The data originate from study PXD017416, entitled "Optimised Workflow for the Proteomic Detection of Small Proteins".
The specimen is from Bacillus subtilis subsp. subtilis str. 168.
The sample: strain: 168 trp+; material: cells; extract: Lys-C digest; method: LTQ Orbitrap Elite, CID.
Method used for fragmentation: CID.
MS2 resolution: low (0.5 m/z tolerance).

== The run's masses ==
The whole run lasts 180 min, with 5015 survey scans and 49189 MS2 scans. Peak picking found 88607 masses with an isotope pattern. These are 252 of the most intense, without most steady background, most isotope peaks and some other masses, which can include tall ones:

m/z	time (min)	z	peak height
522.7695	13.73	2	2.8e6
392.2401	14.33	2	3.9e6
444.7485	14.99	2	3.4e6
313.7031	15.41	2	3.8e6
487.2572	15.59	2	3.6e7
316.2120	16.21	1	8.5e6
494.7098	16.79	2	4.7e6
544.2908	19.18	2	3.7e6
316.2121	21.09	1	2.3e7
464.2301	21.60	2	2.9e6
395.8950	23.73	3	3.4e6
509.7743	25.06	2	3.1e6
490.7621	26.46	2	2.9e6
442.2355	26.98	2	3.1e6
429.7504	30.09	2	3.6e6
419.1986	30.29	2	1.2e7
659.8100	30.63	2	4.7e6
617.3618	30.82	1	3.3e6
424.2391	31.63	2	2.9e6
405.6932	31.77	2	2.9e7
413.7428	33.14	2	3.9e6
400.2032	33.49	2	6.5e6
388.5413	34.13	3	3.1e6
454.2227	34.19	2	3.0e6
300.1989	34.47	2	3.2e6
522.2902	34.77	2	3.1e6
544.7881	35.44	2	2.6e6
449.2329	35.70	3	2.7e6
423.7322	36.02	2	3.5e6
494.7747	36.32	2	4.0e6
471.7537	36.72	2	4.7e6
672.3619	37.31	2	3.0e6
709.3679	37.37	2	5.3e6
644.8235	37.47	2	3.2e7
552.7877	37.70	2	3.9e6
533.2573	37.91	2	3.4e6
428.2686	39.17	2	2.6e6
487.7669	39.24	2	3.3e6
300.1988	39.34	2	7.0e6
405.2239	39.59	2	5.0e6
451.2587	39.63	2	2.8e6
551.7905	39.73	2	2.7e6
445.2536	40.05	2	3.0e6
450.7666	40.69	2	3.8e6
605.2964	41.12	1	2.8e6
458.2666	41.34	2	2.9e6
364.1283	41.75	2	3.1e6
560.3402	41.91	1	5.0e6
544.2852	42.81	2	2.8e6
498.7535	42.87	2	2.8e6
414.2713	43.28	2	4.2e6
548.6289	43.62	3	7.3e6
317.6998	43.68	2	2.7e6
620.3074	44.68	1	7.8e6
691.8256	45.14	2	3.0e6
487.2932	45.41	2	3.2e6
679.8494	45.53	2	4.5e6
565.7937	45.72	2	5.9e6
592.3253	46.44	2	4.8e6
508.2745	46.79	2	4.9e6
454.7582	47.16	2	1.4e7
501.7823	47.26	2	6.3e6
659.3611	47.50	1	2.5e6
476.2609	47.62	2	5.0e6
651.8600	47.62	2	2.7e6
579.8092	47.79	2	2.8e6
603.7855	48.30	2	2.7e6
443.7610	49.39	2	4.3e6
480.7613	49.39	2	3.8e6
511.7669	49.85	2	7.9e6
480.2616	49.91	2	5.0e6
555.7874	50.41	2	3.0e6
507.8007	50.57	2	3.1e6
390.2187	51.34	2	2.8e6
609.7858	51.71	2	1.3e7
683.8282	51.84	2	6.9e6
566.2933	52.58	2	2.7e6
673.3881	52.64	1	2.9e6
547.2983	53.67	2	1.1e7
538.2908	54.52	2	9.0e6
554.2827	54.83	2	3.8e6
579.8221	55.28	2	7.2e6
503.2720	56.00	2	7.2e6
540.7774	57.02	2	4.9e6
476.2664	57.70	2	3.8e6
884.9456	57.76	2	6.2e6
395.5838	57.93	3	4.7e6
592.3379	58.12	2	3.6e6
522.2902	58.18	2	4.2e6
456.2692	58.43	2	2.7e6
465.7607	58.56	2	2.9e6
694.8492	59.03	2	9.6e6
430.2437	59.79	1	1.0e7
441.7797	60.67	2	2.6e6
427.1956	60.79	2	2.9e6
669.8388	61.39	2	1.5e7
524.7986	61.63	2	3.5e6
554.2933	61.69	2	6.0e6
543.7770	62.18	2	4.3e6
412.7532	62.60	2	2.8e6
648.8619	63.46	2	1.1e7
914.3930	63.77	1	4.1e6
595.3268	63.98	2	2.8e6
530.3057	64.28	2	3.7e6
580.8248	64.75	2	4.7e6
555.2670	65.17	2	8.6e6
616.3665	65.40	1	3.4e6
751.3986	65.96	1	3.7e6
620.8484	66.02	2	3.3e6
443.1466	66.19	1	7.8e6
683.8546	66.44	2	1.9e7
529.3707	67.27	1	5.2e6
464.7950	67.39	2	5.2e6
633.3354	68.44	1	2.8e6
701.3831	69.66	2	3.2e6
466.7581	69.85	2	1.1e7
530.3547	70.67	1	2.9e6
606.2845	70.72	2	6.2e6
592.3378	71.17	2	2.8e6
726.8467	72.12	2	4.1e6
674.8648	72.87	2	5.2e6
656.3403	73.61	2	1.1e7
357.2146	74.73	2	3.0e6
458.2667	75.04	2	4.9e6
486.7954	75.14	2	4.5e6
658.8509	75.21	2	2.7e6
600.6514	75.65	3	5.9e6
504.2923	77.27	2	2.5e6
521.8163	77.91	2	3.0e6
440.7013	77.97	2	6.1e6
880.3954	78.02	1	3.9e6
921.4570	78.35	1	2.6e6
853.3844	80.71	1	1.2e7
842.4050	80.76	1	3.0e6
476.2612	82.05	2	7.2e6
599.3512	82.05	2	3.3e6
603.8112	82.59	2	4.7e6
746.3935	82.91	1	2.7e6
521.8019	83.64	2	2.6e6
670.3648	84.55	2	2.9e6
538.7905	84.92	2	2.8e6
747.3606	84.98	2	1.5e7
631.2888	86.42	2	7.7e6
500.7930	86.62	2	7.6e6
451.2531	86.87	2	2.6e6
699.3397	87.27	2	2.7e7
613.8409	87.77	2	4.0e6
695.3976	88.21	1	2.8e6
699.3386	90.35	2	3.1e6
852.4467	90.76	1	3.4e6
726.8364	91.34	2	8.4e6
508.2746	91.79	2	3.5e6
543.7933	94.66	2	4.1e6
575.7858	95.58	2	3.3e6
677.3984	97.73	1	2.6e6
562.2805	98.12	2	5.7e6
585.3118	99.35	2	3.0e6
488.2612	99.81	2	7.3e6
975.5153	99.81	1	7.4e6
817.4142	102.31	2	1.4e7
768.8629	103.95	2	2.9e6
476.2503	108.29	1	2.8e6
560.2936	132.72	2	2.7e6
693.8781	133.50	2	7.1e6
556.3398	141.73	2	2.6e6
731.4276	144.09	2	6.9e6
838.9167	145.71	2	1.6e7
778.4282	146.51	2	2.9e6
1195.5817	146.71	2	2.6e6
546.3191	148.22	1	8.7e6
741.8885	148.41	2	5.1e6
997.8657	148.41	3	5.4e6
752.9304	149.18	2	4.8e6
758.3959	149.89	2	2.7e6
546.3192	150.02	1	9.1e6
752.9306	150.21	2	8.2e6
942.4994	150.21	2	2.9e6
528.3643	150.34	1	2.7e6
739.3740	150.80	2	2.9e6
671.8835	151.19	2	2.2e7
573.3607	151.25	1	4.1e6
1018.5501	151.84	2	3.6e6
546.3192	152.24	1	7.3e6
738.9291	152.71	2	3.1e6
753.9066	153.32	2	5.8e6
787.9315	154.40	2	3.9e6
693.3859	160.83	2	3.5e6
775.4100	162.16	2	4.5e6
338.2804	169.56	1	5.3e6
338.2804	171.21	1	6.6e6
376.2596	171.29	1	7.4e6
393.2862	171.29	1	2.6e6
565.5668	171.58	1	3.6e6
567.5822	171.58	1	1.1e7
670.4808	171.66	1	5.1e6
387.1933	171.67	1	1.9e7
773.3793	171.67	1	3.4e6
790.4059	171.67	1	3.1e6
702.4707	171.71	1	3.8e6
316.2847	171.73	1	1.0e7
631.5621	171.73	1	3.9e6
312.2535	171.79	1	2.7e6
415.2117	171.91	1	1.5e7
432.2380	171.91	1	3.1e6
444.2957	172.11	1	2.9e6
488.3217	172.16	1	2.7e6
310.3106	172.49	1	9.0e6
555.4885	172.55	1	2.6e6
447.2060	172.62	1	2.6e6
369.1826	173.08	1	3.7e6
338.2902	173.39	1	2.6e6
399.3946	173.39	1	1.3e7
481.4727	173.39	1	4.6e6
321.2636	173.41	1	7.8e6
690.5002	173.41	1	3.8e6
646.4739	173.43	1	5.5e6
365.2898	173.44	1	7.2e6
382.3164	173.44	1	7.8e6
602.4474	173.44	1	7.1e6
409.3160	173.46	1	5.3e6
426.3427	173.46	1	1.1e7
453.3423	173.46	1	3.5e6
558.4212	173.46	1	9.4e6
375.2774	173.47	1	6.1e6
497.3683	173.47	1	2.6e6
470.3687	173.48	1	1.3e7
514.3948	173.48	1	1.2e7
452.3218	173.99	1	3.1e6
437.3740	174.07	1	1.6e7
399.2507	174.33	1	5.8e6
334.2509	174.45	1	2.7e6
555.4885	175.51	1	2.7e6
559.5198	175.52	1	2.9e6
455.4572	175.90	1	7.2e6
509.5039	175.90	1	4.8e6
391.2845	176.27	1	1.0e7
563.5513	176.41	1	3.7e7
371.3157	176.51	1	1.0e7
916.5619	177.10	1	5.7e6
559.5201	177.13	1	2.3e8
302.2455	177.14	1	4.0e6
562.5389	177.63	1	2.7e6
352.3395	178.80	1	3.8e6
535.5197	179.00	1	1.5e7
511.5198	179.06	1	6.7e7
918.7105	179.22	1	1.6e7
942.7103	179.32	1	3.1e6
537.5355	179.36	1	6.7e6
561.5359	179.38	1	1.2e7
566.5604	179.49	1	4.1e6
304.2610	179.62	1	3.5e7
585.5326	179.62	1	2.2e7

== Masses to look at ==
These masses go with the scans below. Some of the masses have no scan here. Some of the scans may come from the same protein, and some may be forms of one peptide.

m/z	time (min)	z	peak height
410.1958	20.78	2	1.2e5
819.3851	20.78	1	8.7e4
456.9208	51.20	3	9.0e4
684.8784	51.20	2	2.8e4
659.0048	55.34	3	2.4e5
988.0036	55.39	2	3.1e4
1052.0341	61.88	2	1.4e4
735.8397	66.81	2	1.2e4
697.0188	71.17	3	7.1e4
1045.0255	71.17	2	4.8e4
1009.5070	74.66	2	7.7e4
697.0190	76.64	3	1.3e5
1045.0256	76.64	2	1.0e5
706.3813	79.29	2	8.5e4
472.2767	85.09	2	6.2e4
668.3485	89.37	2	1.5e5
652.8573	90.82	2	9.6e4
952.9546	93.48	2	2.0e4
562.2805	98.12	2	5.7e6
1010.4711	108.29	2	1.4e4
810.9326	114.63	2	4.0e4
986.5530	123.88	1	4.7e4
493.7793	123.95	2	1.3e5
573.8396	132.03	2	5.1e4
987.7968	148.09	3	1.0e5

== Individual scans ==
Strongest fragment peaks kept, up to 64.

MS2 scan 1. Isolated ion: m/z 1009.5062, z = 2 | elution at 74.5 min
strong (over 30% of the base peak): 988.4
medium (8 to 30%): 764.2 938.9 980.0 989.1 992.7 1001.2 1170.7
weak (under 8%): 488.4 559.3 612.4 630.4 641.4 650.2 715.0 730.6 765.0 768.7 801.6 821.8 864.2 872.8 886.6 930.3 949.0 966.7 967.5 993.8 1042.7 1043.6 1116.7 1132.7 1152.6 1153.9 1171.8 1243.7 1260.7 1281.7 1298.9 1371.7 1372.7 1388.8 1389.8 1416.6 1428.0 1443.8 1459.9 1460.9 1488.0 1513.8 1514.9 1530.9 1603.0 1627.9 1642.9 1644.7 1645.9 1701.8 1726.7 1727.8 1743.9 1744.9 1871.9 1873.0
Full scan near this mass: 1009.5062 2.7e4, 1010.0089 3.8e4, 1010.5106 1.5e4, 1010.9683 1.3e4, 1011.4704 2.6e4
Best candidate: [+43.0058]-VSFDVEQGARGAQAANVQK
ID confidence: fairly high
Other contenders: none close
Source protein: Cold shock protein CspC (cspC, P39158)
Peak labels:
mz,ion
488.4,y4+
559.3,y5+
612.4,y6-H2O+
630.4,y6+
764.2,y15++
886.6,y9+
938.9,y18++
1042.7,y10+
1043.6,y10+ isotope
1132.7,b10+
1170.7,y12+
1171.8,y12+ isotope
1243.7,b12-NH3+
1260.7,b12+
1281.7,y13-NH3+
1298.9,y13+
1371.7,b13-NH3+
1388.8,b13+
1389.8,b13+ isotope
1428.0,y14+
1459.9,b14+
1513.8,b15-NH3+
1514.9,b15-NH3+ isotope
1530.9,b15+
1627.9,b16-NH3+
1644.7,b16+
1743.9,b17+
1744.9,b17+ isotope
1871.9,b18+
1873.0,b18+ isotope

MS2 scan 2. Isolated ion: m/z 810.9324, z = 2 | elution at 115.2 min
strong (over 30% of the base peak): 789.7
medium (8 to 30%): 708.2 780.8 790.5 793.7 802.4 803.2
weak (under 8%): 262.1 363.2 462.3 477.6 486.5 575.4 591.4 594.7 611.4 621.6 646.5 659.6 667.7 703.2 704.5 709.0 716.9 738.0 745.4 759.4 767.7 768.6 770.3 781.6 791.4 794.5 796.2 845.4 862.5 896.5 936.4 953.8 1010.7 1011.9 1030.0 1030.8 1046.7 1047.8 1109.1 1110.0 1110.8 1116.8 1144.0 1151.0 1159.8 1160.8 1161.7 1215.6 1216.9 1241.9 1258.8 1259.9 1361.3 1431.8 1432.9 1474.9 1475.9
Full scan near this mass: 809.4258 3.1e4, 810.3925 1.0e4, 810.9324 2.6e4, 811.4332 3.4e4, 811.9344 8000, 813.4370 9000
Best candidate: [+43.0058]-YPSVTRDIALVTDK
ID confidence: fairly high
Other contenders: none close
Source protein: Phenylalanine--tRNA ligase beta subunit (pheT, P17922)
Peak labels:
mz,ion
575.4,y5+
591.4,b5+
646.5,y6+
659.6,y12++
708.2,y13++
845.4,b7-NH3+
862.5,b7+
1046.7,b9+
1047.8,b9+ isotope
1159.8,b10+
1258.8,b11+
1259.9,b11+ isotope
1474.9,b13+
1475.9,b13+ isotope

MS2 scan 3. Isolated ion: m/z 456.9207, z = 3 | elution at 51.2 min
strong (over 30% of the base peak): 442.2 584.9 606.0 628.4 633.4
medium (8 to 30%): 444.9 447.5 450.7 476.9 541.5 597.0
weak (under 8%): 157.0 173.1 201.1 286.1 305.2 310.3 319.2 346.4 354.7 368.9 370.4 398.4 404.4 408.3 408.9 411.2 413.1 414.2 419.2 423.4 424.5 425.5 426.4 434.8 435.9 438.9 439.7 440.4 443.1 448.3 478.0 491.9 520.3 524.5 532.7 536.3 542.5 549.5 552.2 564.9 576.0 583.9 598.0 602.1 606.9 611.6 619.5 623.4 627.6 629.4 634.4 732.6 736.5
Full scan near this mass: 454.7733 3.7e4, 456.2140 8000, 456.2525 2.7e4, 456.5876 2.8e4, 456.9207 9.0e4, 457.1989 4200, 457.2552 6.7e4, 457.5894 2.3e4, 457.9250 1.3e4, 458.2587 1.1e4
Best candidate: LSADHLVITNGTK
ID confidence: high
Other contenders: none close
Source protein: Phenylalanine--tRNA ligase beta subunit (pheT, P17922)
Peak labels:
mz,ion
201.1,b2+
305.2,y3+
419.2,y4+
520.3,y5+
584.9,y11++
628.4,y12++
633.4,y6+
634.4,y6+ isotope
732.6,y7+
736.5,b7+

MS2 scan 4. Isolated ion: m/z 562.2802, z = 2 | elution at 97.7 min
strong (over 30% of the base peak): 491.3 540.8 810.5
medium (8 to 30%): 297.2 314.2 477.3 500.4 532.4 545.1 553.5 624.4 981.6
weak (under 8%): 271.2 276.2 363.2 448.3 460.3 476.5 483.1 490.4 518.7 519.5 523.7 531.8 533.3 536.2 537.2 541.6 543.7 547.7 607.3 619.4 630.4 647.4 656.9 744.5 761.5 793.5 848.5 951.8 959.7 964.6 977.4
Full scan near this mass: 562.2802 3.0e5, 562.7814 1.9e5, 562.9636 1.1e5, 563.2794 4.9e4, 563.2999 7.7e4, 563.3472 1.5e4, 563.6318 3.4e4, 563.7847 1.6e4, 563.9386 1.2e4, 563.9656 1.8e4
Best candidate: no peptide assigned

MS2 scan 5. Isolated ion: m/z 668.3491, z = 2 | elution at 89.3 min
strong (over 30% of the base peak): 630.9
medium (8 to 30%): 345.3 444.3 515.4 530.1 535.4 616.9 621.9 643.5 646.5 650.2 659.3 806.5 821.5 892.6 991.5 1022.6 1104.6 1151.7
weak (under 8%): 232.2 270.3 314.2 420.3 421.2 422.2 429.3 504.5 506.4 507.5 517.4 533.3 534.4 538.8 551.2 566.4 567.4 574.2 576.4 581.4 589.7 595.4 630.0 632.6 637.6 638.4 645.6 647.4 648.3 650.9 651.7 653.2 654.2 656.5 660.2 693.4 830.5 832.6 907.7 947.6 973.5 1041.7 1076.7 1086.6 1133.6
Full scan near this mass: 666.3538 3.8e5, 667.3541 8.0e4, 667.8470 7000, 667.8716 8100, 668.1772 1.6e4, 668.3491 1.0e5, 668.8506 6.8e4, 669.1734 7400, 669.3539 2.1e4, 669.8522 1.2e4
Best candidate: ALEDTYQAVLRG
ID confidence: high
Other contenders: none close
Source protein: Phenylalanine--tRNA ligase beta subunit (pheT, P17922)
Peak labels:
mz,ion
232.2,y2+
314.2,b3+
345.3,y3+
429.3,b4+
444.3,y4+
515.4,y5+
530.1,b5+
576.4,y10++
630.9,b11++
643.5,y6+
659.3,parent-H2O++
693.4,b6+
806.5,y7+
821.5,b7+
892.6,b8+
973.5,b9-H2O+
991.5,b9+
1022.6,y9+
1086.6,b10-H2O+
1104.6,b10+
1133.6,y10-H2O+
1151.7,y10+

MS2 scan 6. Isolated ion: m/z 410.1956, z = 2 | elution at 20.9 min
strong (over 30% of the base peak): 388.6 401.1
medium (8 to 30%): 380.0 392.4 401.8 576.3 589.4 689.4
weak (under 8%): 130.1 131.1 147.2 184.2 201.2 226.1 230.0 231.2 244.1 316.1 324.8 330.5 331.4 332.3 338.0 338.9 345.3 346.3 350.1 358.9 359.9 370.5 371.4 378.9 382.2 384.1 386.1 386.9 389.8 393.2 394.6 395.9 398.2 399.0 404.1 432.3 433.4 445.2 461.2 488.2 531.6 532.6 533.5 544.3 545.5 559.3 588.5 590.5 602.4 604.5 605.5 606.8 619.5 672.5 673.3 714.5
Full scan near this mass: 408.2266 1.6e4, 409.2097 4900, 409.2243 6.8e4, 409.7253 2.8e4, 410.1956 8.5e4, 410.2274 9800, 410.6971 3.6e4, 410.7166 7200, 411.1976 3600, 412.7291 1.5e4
Best candidate: [+43.0058]-SLDEGQK
ID confidence: fairly high
Other contenders: none close
Source protein: Cold shock protein CspC (cspC, P39158)
Peak labels:
mz,ion
131.1,b1+
147.2,y1+
226.1,b2-H2O+
332.3,y3+
345.3,y6++
401.1,parent-H2O++
461.2,y4+
488.2,b4+
576.3,y5+
673.3,b6+
689.4,y6+

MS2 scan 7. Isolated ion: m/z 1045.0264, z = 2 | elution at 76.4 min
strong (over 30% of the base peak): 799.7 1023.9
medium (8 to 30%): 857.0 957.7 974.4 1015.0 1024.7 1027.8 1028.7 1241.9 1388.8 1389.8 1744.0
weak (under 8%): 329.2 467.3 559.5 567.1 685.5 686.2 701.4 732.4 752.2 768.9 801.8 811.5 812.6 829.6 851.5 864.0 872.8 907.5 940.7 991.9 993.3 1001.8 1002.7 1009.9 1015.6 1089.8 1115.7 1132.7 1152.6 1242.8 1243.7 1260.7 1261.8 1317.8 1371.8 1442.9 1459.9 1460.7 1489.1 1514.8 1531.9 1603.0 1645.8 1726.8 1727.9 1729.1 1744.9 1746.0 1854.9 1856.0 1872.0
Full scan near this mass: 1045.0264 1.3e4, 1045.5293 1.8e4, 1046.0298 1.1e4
Compared with scan 1, this peptide measures about 71.04 Da heavier. Shared peaks include that scan's b10+, b12+, b13+, b14+, b17+ and b18+. Shifted by that mass, divided by the ion's charge: scan 1's y4+ to 559.5 (y5+ here), y6+ to 701.4 (y7+ here), y9+ to 957.7 (y10+ here), y12+ to 1241.9 (y13+ here), y15++ to 799.7 (y16++ here).
Best candidate: [+43.0058]-VSFDVEQGARGAQAANVQKA
ID confidence: fairly high
Other contenders: none close
Source protein: Cold shock protein CspC (cspC, P39158)
Peak labels:
mz,ion
559.5,y5+
685.5,y14++
701.4,y7+
799.7,y16++
829.6,y8+
857.0,y17++
940.7,y10-NH3+
957.7,y10+
974.4,y19++
1115.7,b10-NH3+
1132.7,b10+
1241.9,y13+
1260.7,b12+
1261.8,b12+ isotope
1371.8,b13-NH3+
1388.8,b13+
1389.8,b13+ isotope
1442.9,b14-NH3+
1459.9,b14+
1744.0,b17+
1744.9,b17+ isotope
1872.0,b18+

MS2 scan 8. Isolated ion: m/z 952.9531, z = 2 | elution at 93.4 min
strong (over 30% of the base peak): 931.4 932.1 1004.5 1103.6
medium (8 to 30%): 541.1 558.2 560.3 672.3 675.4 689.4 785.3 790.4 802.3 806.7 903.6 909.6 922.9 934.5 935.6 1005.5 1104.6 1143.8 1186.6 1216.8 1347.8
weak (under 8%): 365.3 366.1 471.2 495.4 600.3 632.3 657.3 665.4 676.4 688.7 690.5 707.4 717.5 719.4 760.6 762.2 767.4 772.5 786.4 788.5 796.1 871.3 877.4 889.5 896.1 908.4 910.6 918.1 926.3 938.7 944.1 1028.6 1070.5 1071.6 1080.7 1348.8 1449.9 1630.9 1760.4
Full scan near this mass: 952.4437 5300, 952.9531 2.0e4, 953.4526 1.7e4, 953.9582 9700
Best candidate: [+43.0058]-AAENEMIVTLDDQERK
ID confidence: medium
Other contenders: none close
Source protein: Phenylalanine--tRNA ligase beta subunit (pheT, P17922), if the peptide is right
Peak labels:
mz,ion
541.1,b5-NH3+
558.2,b5+
560.3,y4+
657.3,y5-H2O+
672.3,b6-NH3+
675.4,y5+
676.4,y5+ isotope
689.4,b6+
690.5,b6+ isotope
772.5,y6-H2O+
785.3,b7-NH3+
786.4,b7-NH3+ isotope
790.4,y6+
796.1,y13++
802.3,b7+
896.1,y15++
903.6,y7+
944.1,parent-H2O++
1004.5,y8+
1005.5,y8+ isotope
1103.6,y9+
1104.6,y9+ isotope
1216.8,y10+
1347.8,y11+
1348.8,y11+ isotope

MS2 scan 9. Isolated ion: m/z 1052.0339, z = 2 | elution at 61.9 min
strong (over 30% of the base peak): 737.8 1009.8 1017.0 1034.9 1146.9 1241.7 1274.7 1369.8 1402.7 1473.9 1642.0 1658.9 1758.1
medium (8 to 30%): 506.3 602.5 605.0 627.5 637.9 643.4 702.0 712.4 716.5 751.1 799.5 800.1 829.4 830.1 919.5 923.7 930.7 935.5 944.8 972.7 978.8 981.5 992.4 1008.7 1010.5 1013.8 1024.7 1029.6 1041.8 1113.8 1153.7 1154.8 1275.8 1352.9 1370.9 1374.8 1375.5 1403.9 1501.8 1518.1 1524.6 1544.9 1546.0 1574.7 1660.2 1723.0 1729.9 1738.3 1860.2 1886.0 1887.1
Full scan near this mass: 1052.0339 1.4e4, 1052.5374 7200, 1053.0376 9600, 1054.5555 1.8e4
Relative to scan 7, this peptide measures about 14.01 Da heavier. Shared peaks include that scan's y8+, y13+ and y16++. Moved by the same mass: that scan's b10+ to 1146.9, b12+ to 1274.7, b13+ to 1402.7, b14+ to 1473.9, b17+ to 1758.1.
Best candidate: [+57.0215]-VSFDVEQGARGAQAANVQKA
ID confidence: medium
Other contenders: none close
Source protein: Cold shock protein CspC (cspC, P39158), if the peptide is right
Peak labels:
mz,ion
506.3,b4+
602.5,b11++
702.0,b13++
716.5,b6-H2O+
737.8,b14++
799.5,y16++
829.4,y8+
830.1,b16++
919.5,b8+
930.7,y18++
972.7,b9-H2O+
1113.8,y11+
1146.9,b10+
1241.7,y13+
1274.7,b12+
1275.8,b12+ isotope
1352.9,y14-NH3+
1369.8,y14+
1370.9,y14+ isotope
1374.8,a13+
1402.7,b13+
1473.9,b14+
1544.9,b15+
1658.9,b16+
1758.1,b17+
1860.2,y18+
1886.0,b18+
1887.1,b18+ isotope

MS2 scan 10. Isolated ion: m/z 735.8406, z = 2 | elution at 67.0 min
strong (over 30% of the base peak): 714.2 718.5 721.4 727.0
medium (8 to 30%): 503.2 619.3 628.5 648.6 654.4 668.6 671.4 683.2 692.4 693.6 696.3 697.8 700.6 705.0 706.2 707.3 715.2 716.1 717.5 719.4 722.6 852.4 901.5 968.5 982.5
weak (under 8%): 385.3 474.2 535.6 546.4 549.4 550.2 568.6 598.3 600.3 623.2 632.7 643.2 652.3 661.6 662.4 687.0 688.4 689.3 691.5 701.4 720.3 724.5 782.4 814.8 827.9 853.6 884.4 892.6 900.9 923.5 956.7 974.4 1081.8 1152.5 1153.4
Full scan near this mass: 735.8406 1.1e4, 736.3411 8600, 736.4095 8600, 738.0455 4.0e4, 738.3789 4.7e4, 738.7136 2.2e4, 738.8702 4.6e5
Best candidate: [+43.0058]-SATSIDAYAETNGK
ID confidence: very low
Other contenders: none close
Source protein: Cell wall-binding protein YqgA (yqgA, P54484), if the peptide is right
Peak labels:
mz,ion
503.2,b5+
600.3,b6-H2O+
619.3,y6+
689.3,b7+
727.0,parent-H2O++
782.4,y7+
852.4,b8+
923.5,b9+
968.5,y9+
1153.4,b11+

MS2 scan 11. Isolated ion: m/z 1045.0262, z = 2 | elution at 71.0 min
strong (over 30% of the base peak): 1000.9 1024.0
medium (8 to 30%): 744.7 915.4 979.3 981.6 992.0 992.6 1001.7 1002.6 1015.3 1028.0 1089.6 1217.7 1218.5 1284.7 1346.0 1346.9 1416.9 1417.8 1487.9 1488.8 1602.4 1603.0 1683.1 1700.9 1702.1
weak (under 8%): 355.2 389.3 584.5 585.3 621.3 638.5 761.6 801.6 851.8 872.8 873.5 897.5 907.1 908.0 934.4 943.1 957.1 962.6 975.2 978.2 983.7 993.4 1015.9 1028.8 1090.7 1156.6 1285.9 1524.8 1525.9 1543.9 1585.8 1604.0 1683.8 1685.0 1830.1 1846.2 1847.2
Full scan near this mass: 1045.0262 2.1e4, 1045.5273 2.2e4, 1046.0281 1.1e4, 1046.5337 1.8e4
Best candidate: VSFDVEQGARGAQAANVQK[+43.0058]A
ID confidence: fairly high
Other contenders: none close
Source protein: Cold shock protein CspC (cspC, P39158)
Peak labels:
mz,ion
389.3,y3+
584.5,y5-H2O+
744.7,y7+
872.8,y8+
915.4,b9-H2O+ or b18++
943.1,y18-H2O++
983.7,y10-NH3+
1000.9,y10+ or b19++
1089.6,b10+
1090.7,b10+ isotope
1156.6,y11+
1217.7,b12+
1284.7,y13+
1285.9,y13+ isotope
1346.0,b13+
1416.9,b14+
1417.8,b14+ isotope
1487.9,b15+
1488.8,b15+ isotope
1524.8,y15-NH3+
1525.9,y15-NH3+ isotope
1683.1,b17-H2O+
1700.9,b17+
1702.1,b17+ isotope

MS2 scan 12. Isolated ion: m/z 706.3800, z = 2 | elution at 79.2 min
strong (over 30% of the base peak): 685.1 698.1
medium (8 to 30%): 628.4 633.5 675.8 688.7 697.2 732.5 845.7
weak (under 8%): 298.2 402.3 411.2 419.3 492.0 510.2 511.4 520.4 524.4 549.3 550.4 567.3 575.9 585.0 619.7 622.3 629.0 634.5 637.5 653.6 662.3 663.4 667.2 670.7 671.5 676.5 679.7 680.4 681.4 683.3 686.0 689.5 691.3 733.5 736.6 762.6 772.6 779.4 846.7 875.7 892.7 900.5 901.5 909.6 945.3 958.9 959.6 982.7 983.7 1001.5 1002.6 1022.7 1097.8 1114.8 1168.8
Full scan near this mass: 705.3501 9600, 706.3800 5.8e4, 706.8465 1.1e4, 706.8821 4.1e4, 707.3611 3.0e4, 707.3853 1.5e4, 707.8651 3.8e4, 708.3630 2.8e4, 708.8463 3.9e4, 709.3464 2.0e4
Against scan 3, this peptide measures about 43.01 Da heavier. The peaks in common include scan 3's y4+, y5+, y6+, y7+, y11++ and y12++. Shifted by that mass: that scan's b7+ to 779.4.
Best candidate: [+43.0058]-LSADHLVITNGTK
ID confidence: fairly high
Other contenders: none close
Source protein: Phenylalanine--tRNA ligase beta subunit (pheT, P17922)
Peak labels:
mz,ion
419.3,y4+
492.0,y9++
520.4,y5+
567.3,b5+
585.0,y11++
628.4,y12++
633.5,y6+
634.5,y6+ isotope
680.4,b6+
681.4,b6+ isotope
697.2,parent-H2O++
732.5,y7+
733.5,y7+ isotope
779.4,b7+
845.7,y8+
846.7,y8+ isotope
892.7,b8+
982.7,y9+
983.7,y9+ isotope
1097.8,y10+

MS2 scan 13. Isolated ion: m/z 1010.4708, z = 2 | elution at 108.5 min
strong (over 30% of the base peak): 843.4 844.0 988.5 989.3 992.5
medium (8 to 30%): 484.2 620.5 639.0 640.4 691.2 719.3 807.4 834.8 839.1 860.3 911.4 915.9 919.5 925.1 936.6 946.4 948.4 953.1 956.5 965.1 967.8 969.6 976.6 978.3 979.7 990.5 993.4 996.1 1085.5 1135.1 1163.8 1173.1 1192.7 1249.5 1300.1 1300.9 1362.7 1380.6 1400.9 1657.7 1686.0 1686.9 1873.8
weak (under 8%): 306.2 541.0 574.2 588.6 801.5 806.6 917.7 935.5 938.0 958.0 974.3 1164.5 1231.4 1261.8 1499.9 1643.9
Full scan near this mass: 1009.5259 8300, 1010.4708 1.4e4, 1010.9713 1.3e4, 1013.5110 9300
Best candidate: [+43.0058]-AQAVAGVMGGAESEVQEDTK
ID confidence: fairly high
Other contenders: none close
Source protein: Phenylalanine--tRNA ligase beta subunit (pheT, P17922)
Peak labels:
mz,ion
484.2,b5+
620.5,y5+
640.4,b7+
719.3,y6+
935.5,y8+
956.5,b11+
1085.5,b12+
1192.7,y11+
1231.4,y12-H2O+
1249.5,y12+
1362.7,y13-H2O+
1380.6,y13+
1400.9,b15+
1657.7,b17+
1873.8,b19+

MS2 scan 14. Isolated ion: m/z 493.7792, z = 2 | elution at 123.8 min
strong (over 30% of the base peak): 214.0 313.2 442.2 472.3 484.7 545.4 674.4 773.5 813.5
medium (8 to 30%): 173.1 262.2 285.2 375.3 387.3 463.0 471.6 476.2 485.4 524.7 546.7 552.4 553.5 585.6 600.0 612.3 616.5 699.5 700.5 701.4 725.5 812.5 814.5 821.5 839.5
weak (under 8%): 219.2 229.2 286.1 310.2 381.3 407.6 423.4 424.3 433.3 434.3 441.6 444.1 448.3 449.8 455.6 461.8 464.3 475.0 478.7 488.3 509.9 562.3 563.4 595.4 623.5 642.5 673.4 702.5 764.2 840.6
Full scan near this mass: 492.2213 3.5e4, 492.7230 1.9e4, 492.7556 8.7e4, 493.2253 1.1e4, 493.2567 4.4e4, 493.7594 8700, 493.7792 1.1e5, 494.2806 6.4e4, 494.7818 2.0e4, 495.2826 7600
Best candidate: [+43.0058]-GIVEGLLDK
ID confidence: fairly high
Other contenders: none close
Source protein: Phenylalanine--tRNA ligase beta subunit (pheT, P17922)
Peak labels:
mz,ion
214.0,b2+
262.2,y2+
285.2,a3+
313.2,b3+
375.3,y3+
387.3,y7++
424.3,b4-H2O+
442.2,b4+
484.7,parent-H2O++
488.3,y4+
545.4,y5+
612.3,b6+
674.4,y6+
725.5,b7+
773.5,y7+

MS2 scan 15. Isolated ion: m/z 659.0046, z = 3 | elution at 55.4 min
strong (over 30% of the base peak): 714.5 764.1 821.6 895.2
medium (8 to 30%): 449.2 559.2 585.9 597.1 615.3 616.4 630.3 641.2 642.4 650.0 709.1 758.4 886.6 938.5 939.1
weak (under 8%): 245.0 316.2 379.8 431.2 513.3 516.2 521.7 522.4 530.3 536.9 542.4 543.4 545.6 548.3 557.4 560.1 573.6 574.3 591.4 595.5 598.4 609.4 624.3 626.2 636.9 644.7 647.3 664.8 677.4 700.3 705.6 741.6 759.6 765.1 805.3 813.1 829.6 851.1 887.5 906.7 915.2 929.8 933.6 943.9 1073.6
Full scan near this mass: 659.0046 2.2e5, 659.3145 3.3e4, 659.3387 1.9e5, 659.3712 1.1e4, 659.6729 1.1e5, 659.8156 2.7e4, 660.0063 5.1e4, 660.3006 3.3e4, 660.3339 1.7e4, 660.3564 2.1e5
Relative to scan 1, the neutral mass is about 43.01 Da lighter. The peaks in common include scan 1's y5+, y6+, y15++ and y18++.
Best candidate: VSFDVEQGARGAQAANVQK
ID confidence: high
Other contenders: none close
Source protein: Cold shock protein CspC (cspC, P39158)
Peak labels:
mz,ion
379.8,y7++
431.2,b4-H2O+
449.2,b4+
521.7,y10++
530.3,b5-H2O+
548.3,b5+
557.4,y11++
559.2,y5+
560.1,y5+ isotope
585.9,y12++
597.1,y17+++
609.4,b12++
630.3,y6+
650.0,y13++
709.1,b14++
714.5,y14++
758.4,y7+
764.1,y15++
805.3,b7+
821.6,y16++
851.1,b17++
886.6,y9+ or y17-NH3++
895.2,y17++
915.2,b18++
938.5,y18++

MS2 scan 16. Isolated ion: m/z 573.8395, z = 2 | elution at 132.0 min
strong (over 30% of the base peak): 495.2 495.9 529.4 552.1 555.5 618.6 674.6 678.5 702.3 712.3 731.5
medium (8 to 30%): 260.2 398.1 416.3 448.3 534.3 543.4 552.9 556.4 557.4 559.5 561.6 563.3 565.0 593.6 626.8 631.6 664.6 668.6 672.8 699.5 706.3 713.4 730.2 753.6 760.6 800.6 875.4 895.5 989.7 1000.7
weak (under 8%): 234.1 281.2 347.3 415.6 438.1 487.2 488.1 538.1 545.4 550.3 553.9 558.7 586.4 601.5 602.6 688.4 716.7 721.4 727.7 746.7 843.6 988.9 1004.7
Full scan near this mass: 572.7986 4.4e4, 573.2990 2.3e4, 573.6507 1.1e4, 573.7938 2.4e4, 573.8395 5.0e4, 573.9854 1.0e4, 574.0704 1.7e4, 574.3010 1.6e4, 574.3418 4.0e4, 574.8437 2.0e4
Best candidate: [+43.0058]-VSSVLGLTISK
ID confidence: fairly high
Other contenders: none close
Source protein: Phenylalanine--tRNA ligase beta subunit (pheT, P17922)
Peak labels:
mz,ion
234.1,y2+
281.2,y5++
347.3,y3+
416.3,b4+
448.3,y4+
529.4,b5+
543.4,y5-H2O+
565.0,parent-H2O++
586.4,b6+
601.5,y6-NH3+
618.6,y6+
699.5,b7+
731.5,y7+
800.6,b8+
895.5,b9-H2O+
1000.7,b10+
1004.7,y10+

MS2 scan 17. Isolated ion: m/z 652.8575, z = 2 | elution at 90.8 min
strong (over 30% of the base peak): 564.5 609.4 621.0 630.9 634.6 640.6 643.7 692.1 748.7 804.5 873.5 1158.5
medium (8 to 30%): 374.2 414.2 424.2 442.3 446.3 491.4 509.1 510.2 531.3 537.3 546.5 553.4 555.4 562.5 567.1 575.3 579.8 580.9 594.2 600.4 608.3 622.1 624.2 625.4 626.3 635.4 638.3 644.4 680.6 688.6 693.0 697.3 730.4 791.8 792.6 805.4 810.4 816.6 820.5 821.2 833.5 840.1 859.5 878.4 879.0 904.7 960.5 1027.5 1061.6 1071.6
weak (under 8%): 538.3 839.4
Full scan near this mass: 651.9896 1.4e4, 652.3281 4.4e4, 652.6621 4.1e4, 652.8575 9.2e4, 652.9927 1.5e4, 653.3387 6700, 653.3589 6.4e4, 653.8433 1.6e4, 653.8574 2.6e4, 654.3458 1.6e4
Best candidate: [+43.0058]-TVTSGQLESVIK
ID confidence: fairly high
Other contenders: none close
Source protein: Phenylalanine--tRNA ligase beta subunit (pheT, P17922)
Peak labels:
mz,ion
414.2,b4-H2O+
446.3,y4+
531.3,y10++
575.3,y5+
580.9,y11++
643.7,parent-H2O++
730.4,b7+
816.6,y7+
859.5,b8+
873.5,y8+
960.5,y9+
1027.5,b10-H2O+
1061.6,y10+

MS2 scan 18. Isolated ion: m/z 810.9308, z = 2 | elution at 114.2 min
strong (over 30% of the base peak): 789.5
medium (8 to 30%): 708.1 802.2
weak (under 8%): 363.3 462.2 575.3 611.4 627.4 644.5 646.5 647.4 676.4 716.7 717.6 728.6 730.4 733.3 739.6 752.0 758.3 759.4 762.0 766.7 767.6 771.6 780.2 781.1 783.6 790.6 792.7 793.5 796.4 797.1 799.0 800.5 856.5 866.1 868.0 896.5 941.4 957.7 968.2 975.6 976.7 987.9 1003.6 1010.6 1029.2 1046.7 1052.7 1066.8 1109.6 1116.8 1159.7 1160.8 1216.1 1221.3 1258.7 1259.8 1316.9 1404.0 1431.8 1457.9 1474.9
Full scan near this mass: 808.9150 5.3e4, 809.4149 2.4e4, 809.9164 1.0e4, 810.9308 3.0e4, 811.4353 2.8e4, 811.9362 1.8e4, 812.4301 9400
Same precursor as scan 2. The peaks in common include that scan's b9+, b10+, b11+, b13+ and y13++.
Best candidate: [+43.0058]-YPSVTRDIALVTDK
ID confidence: fairly high
Other contenders: none close
Source protein: Phenylalanine--tRNA ligase beta subunit (pheT, P17922)
Peak labels:
mz,ion
708.1,y13++
759.4,y7+
802.2,parent-H2O++
975.6,b8+
976.7,b8+ isotope
1046.7,b9+
1159.7,b10+
1160.8,b10+ isotope
1258.7,b11+
1259.8,b11+ isotope
1474.9,b13+

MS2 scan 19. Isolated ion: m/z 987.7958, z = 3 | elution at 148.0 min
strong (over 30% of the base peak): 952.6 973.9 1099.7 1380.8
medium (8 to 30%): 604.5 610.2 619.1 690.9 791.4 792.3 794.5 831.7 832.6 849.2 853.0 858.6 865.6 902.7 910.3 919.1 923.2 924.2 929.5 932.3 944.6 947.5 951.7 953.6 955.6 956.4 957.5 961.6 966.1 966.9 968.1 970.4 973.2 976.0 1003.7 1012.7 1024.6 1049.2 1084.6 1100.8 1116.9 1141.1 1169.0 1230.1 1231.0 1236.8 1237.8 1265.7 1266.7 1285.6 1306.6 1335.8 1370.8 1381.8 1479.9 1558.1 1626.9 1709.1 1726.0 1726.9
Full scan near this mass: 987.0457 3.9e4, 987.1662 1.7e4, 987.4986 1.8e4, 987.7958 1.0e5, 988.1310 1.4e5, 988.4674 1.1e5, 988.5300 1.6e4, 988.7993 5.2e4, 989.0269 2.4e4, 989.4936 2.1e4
Best candidate: no reliable match

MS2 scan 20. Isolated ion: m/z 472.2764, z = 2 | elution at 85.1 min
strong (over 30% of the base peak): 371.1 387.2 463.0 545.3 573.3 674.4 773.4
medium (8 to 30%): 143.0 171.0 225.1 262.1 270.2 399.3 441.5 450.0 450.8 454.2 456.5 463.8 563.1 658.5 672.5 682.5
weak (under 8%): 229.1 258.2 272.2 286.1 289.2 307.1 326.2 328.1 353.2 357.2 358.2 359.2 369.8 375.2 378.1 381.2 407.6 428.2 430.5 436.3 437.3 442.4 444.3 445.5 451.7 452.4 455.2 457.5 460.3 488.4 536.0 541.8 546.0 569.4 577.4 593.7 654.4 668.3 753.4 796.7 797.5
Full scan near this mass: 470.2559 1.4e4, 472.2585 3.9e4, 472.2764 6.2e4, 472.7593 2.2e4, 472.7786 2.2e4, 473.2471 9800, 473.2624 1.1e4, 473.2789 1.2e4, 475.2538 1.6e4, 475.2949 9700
Relative to scan 14, the neutral mass is about 43.01 Da lighter. The peaks in common include scan 14's y2+, y3+, y4+, y5+, y6+, y7+ and y7++. Moved by the same mass: that scan's b2+ to 171.0, b3+ to 270.2, b4+ to 399.3, b6+ to 569.4, b7+ to 682.5.
Best candidate: GIVEGLLDK
ID confidence: high
Other contenders: none close
Source protein: Phenylalanine--tRNA ligase beta subunit (pheT, P17922)
Peak labels:
mz,ion
143.0,a2+
171.0,b2+
262.1,y2+
270.2,b3+
357.2,y3-H2O+
375.2,y3+
381.2,b4-H2O+
387.2,y7++
399.3,b4+
463.0,parent-H2O++
488.4,y4+
545.3,y5+
569.4,b6+
654.4,a7+
674.4,y6+
682.5,b7+
773.4,y7+
797.5,b8+

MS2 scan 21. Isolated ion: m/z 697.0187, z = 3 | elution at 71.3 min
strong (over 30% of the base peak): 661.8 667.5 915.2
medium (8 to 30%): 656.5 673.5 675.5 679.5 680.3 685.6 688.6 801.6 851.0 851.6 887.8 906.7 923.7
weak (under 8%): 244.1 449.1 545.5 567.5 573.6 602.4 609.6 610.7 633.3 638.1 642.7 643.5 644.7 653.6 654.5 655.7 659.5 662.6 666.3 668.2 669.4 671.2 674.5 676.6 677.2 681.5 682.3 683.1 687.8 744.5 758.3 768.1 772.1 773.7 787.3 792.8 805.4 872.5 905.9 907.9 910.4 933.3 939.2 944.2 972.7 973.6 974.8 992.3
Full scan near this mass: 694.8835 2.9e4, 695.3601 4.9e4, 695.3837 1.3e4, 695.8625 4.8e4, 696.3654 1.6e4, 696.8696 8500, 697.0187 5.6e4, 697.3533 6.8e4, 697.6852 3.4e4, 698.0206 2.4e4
Compared with scan 15, the neutral mass is about 114.04 Da heavier. Shared peaks include scan 15's b4+, b7+, b17++ and b18++. Shifted by that mass: scan 15's y7+ to 872.5 (y8+ here).
Best candidate: VSFDVEQGARGAQAANVQK[+43.0058]A
ID confidence: fairly high
Other contenders: none close
Source protein: Cold shock protein CspC (cspC, P39158)
Peak labels:
mz,ion
449.1,b4+
602.4,y5+
667.5,b19+++
673.5,y6+ or b13++
677.2,b6+
801.6,b16++
805.4,b7+
851.0,b17++
872.5,y8+
915.2,b18++

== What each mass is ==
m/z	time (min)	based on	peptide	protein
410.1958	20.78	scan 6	[+43.0058]-SLDEGQK	cspC
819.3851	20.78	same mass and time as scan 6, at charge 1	[+43.0058]-SLDEGQK	cspC
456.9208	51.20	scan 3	LSADHLVITNGTK	pheT
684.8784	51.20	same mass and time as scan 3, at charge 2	LSADHLVITNGTK	pheT
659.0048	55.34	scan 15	VSFDVEQGARGAQAANVQK	cspC
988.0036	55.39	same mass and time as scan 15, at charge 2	VSFDVEQGARGAQAANVQK	cspC
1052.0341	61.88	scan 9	[+57.0215]-VSFDVEQGARGAQAANVQKA (uncertain)	cspC, if the peptide is right
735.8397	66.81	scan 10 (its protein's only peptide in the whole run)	[+43.0058]-SATSIDAYAETNGK (only a guess)	yqgA, if the peptide is right (rests on one peptide)
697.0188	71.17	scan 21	VSFDVEQGARGAQAANVQK[+43.0058]A	cspC
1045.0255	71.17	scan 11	VSFDVEQGARGAQAANVQK[+43.0058]A	cspC
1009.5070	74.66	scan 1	[+43.0058]-VSFDVEQGARGAQAANVQK	cspC
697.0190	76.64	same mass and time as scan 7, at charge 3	[+43.0058]-VSFDVEQGARGAQAANVQKA	cspC
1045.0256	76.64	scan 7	[+43.0058]-VSFDVEQGARGAQAANVQKA	cspC
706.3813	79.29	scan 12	[+43.0058]-LSADHLVITNGTK	pheT
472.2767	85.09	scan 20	GIVEGLLDK	pheT
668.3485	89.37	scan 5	ALEDTYQAVLRG	pheT
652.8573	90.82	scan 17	[+43.0058]-TVTSGQLESVIK	pheT
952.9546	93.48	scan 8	[+43.0058]-AAENEMIVTLDDQERK (uncertain)	pheT, if the peptide is right
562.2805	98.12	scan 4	unlabelled	-
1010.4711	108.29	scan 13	[+43.0058]-AQAVAGVMGGAESEVQEDTK	pheT
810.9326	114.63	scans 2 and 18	[+43.0058]-YPSVTRDIALVTDK	pheT
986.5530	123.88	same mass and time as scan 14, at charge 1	[+43.0058]-GIVEGLLDK	pheT
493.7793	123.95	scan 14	[+43.0058]-GIVEGLLDK	pheT
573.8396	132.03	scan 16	[+43.0058]-VSSVLGLTISK	pheT
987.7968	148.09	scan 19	unlabelled	-

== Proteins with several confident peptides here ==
- Scans 1, 6, 7, 11, 15 and 21: 3 peptides of Cold shock protein CspC (cspC, P39158). These scans cover residues 40-66 of its 66 residues. Scan 9 may belong here too.
- Scans 2, 3, 5, 12, 13, 14, 16, 17, 18 and 20: 7 peptides of Phenylalanine--tRNA ligase beta subunit (pheT, P17922). These scans cover residues 306-338, 421-431, 627-635, 712-737 and 793-804 of its 804 residues. Scan 8 may belong here too.